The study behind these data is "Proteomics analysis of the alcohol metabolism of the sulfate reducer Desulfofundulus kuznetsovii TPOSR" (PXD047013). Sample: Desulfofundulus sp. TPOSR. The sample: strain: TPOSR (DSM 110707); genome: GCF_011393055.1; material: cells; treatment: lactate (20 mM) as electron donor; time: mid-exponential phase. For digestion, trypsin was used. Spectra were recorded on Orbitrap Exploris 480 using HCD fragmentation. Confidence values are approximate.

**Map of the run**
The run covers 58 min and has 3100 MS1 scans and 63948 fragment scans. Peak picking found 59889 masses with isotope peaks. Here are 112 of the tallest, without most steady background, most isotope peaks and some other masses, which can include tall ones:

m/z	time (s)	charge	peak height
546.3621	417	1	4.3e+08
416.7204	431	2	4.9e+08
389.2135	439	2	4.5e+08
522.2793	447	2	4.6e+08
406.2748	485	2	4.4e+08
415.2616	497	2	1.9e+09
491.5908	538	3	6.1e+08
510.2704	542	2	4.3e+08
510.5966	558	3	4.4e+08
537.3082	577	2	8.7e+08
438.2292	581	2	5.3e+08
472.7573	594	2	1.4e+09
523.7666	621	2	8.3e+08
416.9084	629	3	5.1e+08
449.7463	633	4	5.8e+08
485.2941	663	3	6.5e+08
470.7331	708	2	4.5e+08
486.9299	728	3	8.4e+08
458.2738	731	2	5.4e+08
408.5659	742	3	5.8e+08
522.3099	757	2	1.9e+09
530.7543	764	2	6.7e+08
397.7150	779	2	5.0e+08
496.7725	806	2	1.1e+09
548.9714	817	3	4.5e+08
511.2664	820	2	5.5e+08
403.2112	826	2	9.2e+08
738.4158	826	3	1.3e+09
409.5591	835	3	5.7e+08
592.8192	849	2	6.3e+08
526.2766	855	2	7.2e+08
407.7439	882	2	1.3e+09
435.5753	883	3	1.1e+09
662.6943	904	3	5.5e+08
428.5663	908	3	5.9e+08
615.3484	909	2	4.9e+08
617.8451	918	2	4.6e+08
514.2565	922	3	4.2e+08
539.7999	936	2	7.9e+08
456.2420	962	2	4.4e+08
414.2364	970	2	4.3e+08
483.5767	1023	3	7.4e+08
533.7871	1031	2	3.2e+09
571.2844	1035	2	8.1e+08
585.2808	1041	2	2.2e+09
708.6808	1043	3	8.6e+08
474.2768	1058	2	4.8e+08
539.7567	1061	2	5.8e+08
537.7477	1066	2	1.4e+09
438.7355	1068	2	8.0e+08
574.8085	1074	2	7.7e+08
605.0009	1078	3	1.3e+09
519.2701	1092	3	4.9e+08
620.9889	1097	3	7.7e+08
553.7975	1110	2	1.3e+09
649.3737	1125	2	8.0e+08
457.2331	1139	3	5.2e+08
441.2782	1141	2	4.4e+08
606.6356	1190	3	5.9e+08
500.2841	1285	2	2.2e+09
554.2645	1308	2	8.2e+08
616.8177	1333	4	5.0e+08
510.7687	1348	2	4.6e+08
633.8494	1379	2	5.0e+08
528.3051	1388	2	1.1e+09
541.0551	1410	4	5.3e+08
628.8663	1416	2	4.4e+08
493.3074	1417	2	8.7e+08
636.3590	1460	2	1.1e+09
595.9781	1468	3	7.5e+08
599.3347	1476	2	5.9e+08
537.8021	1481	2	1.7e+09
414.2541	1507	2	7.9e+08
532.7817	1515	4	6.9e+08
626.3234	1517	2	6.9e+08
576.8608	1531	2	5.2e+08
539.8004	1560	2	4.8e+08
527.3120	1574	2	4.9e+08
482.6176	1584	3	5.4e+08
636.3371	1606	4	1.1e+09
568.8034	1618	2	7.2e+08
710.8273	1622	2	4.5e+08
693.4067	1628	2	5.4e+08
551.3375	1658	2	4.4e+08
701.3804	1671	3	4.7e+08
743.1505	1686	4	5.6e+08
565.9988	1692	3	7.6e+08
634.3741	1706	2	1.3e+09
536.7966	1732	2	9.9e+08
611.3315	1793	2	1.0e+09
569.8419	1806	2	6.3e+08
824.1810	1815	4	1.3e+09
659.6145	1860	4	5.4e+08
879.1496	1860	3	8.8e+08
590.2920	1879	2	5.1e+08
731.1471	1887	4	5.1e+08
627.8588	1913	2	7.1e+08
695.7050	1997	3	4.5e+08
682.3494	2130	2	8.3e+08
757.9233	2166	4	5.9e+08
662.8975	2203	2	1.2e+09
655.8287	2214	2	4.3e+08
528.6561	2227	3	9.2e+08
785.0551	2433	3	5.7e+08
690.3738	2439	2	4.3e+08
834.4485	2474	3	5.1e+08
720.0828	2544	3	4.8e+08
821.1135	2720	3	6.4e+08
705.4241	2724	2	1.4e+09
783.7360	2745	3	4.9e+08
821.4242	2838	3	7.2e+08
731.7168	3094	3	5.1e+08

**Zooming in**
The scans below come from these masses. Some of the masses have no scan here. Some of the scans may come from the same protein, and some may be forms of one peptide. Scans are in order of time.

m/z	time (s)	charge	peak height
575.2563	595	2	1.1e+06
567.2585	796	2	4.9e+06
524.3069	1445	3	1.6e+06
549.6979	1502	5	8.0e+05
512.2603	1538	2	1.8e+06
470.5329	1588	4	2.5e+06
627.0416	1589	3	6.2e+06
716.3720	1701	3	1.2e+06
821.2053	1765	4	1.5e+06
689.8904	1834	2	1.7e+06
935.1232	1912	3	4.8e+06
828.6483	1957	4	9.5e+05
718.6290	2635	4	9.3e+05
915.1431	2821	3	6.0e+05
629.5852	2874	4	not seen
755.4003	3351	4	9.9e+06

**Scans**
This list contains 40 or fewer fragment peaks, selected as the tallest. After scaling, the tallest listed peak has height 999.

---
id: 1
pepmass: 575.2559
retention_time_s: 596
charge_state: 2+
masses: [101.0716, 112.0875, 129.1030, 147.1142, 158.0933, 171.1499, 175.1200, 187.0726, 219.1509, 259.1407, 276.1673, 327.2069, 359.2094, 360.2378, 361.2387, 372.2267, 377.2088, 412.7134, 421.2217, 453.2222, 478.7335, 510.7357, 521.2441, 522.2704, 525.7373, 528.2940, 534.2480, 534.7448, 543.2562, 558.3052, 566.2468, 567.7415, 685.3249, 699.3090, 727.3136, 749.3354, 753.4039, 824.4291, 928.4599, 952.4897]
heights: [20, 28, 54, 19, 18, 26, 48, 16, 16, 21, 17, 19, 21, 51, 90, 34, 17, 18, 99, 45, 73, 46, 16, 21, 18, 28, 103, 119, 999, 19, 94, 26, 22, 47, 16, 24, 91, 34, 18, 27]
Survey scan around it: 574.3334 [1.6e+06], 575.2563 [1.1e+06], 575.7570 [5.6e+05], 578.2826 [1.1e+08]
Peak annotations:
Imm-R-NH3: 112.0875
y1-NH3: 158.0933
y1: 175.1200
y2-NH3: 259.1407
y2: 276.1673
y3-CH4SO: 359.2094
y6-CH4SO(2+): 421.2217
y6(2+): 453.2222
y7-CH4SO(2+): 478.7335
y7(2+): 510.7357
y4-CH4SO: 522.2704
parent-CH4SO(2+): 543.2562
parent-H2O(2+): 566.2468
b5: 727.3136
y5: 749.3354
Assignment: EDRYYM(ox)TR
How sure: good

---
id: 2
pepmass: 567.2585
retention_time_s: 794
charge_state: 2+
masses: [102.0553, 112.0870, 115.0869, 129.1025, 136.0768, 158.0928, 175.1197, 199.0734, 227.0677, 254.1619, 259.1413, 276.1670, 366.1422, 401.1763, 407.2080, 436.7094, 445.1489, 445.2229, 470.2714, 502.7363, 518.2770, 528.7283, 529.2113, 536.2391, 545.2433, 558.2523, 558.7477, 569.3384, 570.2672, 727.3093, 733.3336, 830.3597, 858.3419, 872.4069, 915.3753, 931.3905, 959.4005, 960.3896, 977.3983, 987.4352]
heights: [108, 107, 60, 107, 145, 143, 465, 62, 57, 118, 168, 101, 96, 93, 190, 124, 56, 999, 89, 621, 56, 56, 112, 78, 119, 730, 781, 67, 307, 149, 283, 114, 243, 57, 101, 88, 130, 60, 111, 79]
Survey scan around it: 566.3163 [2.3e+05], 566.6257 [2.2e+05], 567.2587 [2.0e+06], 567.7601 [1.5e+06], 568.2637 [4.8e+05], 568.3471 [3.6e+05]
Compared with scan 1, this peptide measures about 15.99 Da lighter. Shared peaks include that scan's b5, y1 and y2. Moved by the same mass, divided by the ion's charge: scan 1's y5 to 733.3336, y6(2+) to 445.2229, y7(2+) to 502.7363.
Peak annotations:
a1: 102.0553
Imm-R-NH3: 112.0870
Imm-Y: 136.0768
y1-NH3: 158.0928
y1: 175.1197
b2-H2O: 227.0677
y2-NH3: 259.1413
y2: 276.1670
b3: 401.1763
y3: 407.2080
y6-NH3(2+): 436.7094
y6(2+): 445.2229
y7(2+): 502.7363
parent-H2O(2+): 558.2523
parent-NH3(2+): 558.7477
y4: 570.2672
b5: 727.3093
y5: 733.3336
b6: 858.3419
y6-NH3: 872.4069
b7: 959.4005
y7-NH3: 987.4352
Assignment: EDRYYMTR
How sure: firm

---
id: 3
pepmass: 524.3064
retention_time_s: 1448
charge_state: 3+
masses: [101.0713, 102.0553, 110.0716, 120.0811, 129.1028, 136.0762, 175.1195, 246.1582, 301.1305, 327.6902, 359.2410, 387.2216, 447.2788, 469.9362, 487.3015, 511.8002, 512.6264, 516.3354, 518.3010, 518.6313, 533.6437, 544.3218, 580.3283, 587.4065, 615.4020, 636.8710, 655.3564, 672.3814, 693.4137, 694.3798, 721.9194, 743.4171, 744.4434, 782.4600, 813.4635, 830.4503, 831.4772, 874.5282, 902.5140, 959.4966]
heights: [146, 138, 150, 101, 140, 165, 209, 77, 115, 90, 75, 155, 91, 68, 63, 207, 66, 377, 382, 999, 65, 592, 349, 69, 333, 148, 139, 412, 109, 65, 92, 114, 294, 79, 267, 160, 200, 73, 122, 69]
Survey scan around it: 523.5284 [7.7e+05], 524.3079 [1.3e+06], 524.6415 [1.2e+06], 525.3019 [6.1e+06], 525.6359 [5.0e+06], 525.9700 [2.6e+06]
Peak annotations:
a1: 101.0713
Imm-E: 102.0553
Imm-H: 110.0716
y1: 175.1195
y8(2+): 447.2788
y9(2+): 511.8002
parent-H2O(3+): 518.3010
parent-NH3(3+): 518.6313
y10(2+): 580.3283
y11(2+): 636.8710
y12(2+): 693.4137
y13(2+): 721.9194
Assignment: QGLLHEVLAAAHRR
How sure: firm
Likely interfering peptide: IEHILHSISAQAVR [z=3] - y5 544.3218, y7 744.4434, b7 830.4503, y8 831.4772

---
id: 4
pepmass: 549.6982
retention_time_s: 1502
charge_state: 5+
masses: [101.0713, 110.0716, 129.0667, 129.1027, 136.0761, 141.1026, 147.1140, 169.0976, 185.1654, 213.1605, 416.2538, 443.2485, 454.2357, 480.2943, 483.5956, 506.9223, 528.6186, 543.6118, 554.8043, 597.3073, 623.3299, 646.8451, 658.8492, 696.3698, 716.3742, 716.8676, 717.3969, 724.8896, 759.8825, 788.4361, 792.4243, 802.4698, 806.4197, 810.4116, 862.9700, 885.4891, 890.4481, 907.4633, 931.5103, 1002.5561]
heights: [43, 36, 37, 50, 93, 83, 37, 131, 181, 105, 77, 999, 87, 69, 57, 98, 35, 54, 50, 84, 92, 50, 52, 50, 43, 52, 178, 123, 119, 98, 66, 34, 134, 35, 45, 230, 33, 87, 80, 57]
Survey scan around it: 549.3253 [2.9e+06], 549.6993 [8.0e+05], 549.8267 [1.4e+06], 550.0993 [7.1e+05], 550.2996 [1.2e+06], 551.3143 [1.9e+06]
Peak annotations:
Imm-H: 110.0716
y1-H2O: 129.1027
Imm-Y: 136.0761
y1: 147.1140
y8(2+): 454.2357
y4: 480.2943
b14(3+): 483.5956
b11(2+): 597.3073
b12(2+): 646.8451
y6: 696.3698
b14-NH3(2+): 716.3742
b20(3+): 717.3969
b14(2+): 724.8896
b15(2+): 806.4197
y7: 810.4116
b16(2+): 862.9700
y8-NH3: 890.4481
y8: 907.4633
Assignment: KLVSYHEAGHAVVGYLLPNTDPVHK
How sure: good

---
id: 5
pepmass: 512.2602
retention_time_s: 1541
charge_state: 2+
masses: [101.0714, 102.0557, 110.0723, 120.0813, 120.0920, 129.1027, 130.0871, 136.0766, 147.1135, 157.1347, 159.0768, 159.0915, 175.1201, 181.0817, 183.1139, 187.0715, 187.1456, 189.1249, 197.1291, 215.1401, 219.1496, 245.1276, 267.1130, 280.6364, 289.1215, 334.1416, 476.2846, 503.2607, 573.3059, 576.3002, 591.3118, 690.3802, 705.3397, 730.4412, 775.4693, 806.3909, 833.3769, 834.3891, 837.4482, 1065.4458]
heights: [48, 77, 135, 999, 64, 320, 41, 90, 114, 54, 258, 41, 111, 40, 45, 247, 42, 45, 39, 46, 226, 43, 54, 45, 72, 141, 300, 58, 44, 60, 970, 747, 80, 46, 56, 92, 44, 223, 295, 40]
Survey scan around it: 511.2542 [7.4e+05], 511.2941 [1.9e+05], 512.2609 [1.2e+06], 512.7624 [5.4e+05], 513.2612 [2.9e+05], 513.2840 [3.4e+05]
Peak annotations:
Imm-F: 120.0813
a2: 159.0768
y1: 175.1201
b2: 187.0715
TL-CO internal: 187.1456
TL-H2O internal: 197.1291
TL internal: 215.1401
y2-NH3: 245.1276
b3: 334.1416
y4: 476.2846
parent-H2O(2+): 503.2607
y5-H2O: 573.3059
y5: 591.3118
y6: 690.3802
y7: 837.4482
Assignment: DAFVDTLSR
How sure: firm

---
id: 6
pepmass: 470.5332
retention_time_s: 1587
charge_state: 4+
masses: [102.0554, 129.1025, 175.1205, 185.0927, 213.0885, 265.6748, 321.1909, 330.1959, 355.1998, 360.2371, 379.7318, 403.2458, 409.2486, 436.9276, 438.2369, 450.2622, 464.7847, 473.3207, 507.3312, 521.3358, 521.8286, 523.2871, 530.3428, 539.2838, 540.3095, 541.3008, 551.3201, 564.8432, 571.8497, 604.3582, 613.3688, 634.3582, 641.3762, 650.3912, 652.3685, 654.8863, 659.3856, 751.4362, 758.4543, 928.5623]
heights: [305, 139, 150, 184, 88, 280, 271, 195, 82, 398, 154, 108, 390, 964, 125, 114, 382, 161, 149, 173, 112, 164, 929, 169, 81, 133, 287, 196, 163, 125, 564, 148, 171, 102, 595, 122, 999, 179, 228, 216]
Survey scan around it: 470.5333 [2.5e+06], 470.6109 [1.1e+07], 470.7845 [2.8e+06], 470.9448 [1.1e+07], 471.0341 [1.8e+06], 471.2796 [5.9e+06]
Peak annotations:
Imm-E: 102.0554
y1-H2O: 129.1025
y11(3+): 409.2486
y9(2+): 507.3312
b5-H2O: 523.2871
b5: 541.3008
y10(2+): 564.8432
y11-H2O(2+): 604.3582
y11(2+): 613.3688
b7: 751.4362
Assignment: QVVVDIPDVAGRKEILK
How sure: good

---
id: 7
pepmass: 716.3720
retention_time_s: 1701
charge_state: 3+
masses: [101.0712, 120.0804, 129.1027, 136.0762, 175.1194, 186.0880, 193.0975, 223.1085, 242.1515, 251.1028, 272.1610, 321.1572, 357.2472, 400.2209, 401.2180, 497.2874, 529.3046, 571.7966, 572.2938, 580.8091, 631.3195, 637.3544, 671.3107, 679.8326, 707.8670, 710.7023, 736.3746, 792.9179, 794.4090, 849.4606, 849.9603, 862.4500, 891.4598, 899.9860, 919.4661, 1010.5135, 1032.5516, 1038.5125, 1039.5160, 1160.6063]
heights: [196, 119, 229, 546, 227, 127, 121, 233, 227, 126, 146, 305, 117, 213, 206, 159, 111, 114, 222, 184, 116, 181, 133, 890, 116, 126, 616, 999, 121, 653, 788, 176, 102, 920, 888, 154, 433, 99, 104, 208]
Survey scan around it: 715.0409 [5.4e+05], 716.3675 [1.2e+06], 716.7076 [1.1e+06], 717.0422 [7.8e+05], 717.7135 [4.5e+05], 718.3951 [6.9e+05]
Peak annotations:
a2: 101.0712
Imm-Y: 136.0762
y1: 175.1194
b3: 186.0880
y10(2+): 679.8326
parent-NH3(3+): 710.7023
y11(2+): 736.3746
y12(2+): 792.9179
y13(2+): 849.4606
y13(2+)+i: 849.9603
b15-NH3(2+): 862.4500
y14(2+): 899.9860
Assignment: AGGYTLLLPKEDRYYMTR
How sure: good

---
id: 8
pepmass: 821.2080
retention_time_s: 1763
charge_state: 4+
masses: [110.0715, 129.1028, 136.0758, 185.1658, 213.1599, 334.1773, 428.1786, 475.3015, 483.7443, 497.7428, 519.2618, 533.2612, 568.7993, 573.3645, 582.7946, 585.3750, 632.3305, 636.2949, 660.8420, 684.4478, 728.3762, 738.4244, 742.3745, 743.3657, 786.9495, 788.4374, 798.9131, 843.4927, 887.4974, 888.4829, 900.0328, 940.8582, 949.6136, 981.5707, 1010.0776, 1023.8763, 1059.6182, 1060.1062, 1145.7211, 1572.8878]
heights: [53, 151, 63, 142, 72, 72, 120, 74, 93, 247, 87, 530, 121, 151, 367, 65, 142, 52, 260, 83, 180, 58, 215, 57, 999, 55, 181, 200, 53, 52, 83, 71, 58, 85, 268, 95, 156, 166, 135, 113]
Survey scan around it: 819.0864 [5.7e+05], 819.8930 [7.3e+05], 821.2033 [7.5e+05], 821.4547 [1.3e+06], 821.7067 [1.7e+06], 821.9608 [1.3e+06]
Peak annotations:
Imm-H: 110.0715
Imm-Y: 136.0758
a2: 185.1658
b2: 213.1599
GYL internal: 334.1773
PNTD internal: 428.1786
y8(2+): 475.3015
b9(2+): 497.7428
b10(2+): 533.2612
y10(2+): 573.3645
b11(2+): 582.7946
y5: 585.3750
b12(2+): 632.3305
b13(2+): 660.8420
y6: 684.4478
y13(2+): 738.4244
b14(2+): 742.3745
y14(2+): 786.9495
b15(2+): 798.9131
y15(2+): 843.4927
y16(2+): 900.0328
y17(2+): 981.5707
y18(2+): 1010.0776
y28(3+): 1023.8763
y19(2+): 1059.6182
y10: 1145.7211
y14: 1572.8878
Assignment: LVSYHEAGHAVVGYLLPNTDPVHKVSIIPR
How sure: good

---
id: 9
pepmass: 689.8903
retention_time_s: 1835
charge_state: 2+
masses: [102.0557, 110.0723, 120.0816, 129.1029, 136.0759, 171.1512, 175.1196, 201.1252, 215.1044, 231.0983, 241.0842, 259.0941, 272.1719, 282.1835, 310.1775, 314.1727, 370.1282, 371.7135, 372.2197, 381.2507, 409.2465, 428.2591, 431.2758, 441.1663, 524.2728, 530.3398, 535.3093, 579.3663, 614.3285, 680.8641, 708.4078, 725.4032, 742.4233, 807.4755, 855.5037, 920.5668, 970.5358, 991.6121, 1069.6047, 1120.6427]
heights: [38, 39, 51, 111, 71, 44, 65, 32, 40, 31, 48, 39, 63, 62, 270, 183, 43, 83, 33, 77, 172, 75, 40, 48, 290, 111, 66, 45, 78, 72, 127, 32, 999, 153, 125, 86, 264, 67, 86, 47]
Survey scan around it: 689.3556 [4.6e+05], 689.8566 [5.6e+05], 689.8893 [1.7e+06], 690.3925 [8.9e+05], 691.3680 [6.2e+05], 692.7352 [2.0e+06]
Peak annotations:
y1-H2O: 129.1029
VD internal: 215.1044
a3: 282.1835
b3: 310.1775
VVD internal: 314.1727
y7(2+): 371.7135
a4: 381.2507
b4: 409.2465
y8(2+): 428.2591
y4: 431.2758
b5: 524.2728
y5: 530.3398
y10(2+): 535.3093
y7-NH3: 725.4032
y7: 742.4233
y8: 855.5037
y9: 970.5358
y10: 1069.6047
Assignment: (pyro)-QVVVDIPDVAGRK
How sure: firm

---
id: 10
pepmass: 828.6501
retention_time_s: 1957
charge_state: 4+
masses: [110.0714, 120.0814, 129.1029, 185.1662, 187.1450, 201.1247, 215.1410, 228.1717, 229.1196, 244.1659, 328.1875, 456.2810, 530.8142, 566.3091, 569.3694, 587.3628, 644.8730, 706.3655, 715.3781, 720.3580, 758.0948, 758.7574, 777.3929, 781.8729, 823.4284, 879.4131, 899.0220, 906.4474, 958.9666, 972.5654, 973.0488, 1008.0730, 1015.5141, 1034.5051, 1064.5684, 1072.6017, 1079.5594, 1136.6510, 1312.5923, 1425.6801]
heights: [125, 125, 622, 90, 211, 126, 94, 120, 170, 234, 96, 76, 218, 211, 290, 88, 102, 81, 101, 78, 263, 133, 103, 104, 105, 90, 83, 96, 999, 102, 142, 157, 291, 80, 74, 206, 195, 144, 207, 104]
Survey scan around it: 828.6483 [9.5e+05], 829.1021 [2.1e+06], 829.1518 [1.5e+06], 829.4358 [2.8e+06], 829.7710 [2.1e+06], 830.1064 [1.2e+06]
Peak annotations: none made
Assignment: no reliable match

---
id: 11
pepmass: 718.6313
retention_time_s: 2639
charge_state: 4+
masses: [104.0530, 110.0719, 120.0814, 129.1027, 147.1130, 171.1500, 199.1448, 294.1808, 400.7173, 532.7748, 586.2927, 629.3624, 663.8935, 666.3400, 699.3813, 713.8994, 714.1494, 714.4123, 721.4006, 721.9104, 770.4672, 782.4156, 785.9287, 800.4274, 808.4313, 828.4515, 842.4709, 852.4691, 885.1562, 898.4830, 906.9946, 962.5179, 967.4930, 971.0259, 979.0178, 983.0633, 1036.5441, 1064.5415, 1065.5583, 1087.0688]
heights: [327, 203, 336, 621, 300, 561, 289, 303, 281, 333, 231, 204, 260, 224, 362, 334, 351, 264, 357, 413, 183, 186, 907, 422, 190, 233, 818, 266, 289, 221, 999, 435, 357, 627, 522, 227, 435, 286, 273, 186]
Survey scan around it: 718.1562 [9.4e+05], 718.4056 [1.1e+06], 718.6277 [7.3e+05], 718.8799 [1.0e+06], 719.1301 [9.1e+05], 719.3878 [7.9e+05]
Peak annotations:
Imm-M: 104.0530
y1-H2O: 129.1027
y1: 147.1130
b7(2+): 400.7173
b5: 586.2927
y6: 629.3624
y12(2+): 663.8935
b6: 699.3813
y13(2+): 721.4006
b7-H2O: 782.4156
y14(2+): 785.9287
b7: 800.4274
y15(2+): 842.4709
y16-NH3(2+): 898.4830
y16(2+): 906.9946
y17-NH3(2+): 962.5179
y17(2+): 971.0259
y18(2+): 1036.5441
y19(2+): 1087.0688
Assignment: NNKTQITMQELEDSIERVIAGPEKK
How sure: good

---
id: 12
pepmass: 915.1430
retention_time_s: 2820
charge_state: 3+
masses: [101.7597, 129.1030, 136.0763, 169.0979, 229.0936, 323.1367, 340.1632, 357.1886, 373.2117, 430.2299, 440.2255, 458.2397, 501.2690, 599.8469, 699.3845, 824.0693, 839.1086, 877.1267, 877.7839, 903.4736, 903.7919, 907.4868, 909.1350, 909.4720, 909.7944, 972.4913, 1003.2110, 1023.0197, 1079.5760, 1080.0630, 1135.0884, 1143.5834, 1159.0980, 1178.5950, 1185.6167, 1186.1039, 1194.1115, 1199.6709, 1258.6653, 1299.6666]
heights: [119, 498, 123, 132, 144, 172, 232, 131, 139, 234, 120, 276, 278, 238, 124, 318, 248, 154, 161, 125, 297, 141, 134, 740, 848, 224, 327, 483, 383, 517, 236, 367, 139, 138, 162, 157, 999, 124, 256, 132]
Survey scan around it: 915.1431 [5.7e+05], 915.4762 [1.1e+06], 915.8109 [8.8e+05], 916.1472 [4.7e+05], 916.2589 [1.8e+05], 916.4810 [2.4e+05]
Against scan 11, this peptide measures about 128.09 Da lighter. Recurring here: that scan's b6. Moved by the same mass, divided by the ion's charge: that scan's y6 to 501.2690 (y5 here), y12(2+) to 599.8469 (y11(2+) here), y18(2+) to 972.4913 (y17(2+) here), y19(2+) to 1023.0197 (y18(2+) here).
Peak annotations:
y1-H2O: 129.1030
b2: 229.0936
b3-NH3: 340.1632
b3: 357.1886
y3: 373.2117
y4: 430.2299
b4-H2O: 440.2255
b4: 458.2397
y5: 501.2690
y11(2+): 599.8469
b6: 699.3845
y22(3+): 839.1086
y23(3+): 877.1267
parent-H2O(3+): 909.1350
parent-NH3(3+): 909.4720
y17(2+): 972.4913
y18(2+): 1023.0197
y19(2+): 1079.5760
y20-NH3(2+): 1135.0884
y20(2+): 1143.5834
y21-NH3(2+): 1185.6167
b21(2+): 1186.1039
y21(2+): 1194.1115
Assignment: NNKTQITMQELEDSIERVIAGPEK
How sure: good

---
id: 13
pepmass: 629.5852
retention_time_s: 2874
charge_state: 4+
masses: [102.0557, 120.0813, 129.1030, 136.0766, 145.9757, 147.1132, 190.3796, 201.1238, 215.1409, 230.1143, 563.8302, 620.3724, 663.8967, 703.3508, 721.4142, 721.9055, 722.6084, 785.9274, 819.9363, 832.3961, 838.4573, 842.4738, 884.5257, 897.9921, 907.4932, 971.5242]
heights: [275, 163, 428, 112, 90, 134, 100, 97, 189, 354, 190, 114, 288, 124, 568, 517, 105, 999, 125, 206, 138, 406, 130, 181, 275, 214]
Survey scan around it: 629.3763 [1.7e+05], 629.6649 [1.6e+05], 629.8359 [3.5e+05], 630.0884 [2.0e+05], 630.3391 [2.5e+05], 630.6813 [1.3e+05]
Relative to scan 11, the neutral mass is about 356.18 Da lighter. The peaks in common include that scan's y1, y12(2+), y13(2+), y14(2+) and y15(2+). Shifted by that mass: scan 11's b5 to 230.1143 (b2 here).
Peak annotations:
Imm-E: 102.0557
y1-H2O: 129.1030
y1: 147.1132
SI internal: 201.1238
IT internal: 215.1409
b2: 230.1143
y10(2+): 563.8302
y11(2+): 620.3724
y12(2+): 663.8967
b6: 703.3508
y13(2+): 721.4142
y14(2+): 785.9274
b7: 832.3961
y15(2+): 842.4738
y16-H2O(2+): 897.9921
Assignment: TQITMQELEDSIERVIAGPEKK
How sure: good

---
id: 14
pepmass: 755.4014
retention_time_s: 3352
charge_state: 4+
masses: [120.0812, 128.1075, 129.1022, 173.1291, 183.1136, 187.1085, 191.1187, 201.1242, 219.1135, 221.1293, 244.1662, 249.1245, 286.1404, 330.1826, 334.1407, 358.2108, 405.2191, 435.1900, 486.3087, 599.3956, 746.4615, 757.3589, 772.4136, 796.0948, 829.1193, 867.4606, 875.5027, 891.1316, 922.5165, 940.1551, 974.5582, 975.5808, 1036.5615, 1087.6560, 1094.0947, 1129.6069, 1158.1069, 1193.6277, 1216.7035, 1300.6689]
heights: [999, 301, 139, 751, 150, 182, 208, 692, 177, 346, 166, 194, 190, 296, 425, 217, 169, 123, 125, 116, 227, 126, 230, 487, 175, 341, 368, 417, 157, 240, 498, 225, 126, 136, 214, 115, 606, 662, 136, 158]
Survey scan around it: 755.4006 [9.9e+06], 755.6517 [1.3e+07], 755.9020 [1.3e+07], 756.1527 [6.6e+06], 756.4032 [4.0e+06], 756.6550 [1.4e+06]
Peak annotations: none made
Assignment: none found

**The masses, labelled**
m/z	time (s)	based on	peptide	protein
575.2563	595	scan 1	EDRYYM(ox)TR	ftsH
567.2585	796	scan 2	EDRYYMTR	ftsH
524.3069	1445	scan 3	QGLLHEVLAAAHRR	ABC-2 type transport system ATP-binding protein (A0A1M6AMH7)
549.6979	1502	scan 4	KLVSYHEAGHAVVGYLLPNTDPVHK	ftsH
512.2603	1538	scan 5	DAFVDTLSR	ABC-2 type transport system ATP-binding protein (A0A1M6AMH7)
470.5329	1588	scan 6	QVVVDIPDVAGRKEILK	ftsH
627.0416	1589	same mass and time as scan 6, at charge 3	QVVVDIPDVAGRKEILK	ftsH
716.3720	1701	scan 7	AGGYTLLLPKEDRYYMTR	ftsH
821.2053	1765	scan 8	LVSYHEAGHAVVGYLLPNTDPVHKVSIIPR	ftsH
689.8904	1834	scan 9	(pyro)-QVVVDIPDVAGRK	ftsH
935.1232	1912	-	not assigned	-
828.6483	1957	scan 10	not assigned	-
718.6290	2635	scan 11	NNKTQITMQELEDSIERVIAGPEKK	ftsH
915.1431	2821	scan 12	NNKTQITMQELEDSIERVIAGPEK	ftsH
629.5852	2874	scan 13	TQITMQELEDSIERVIAGPEKK	ftsH
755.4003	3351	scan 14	not assigned	-

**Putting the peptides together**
- Scans 1, 2, 4, 6, 7, 8, 9, 11, 12 and 13: 9 peptides of ATP-dependent zinc metalloprotease FtsH (ftsH, A0A1M6DXY9, Desulfofundulus thermosubterraneus). These scans cover residues 323-339, 382-406, 416-446 and 449-466 of its 610 residues.
- Scans 3 and 5: 2 peptides of ABC-2 type transport system ATP-binding protein (SAMN02745219_00204, A0A1M6AMH7, Desulfofundulus thermosubterraneus). These scans cover residues 127-135 and 213-226 of its 308 residues.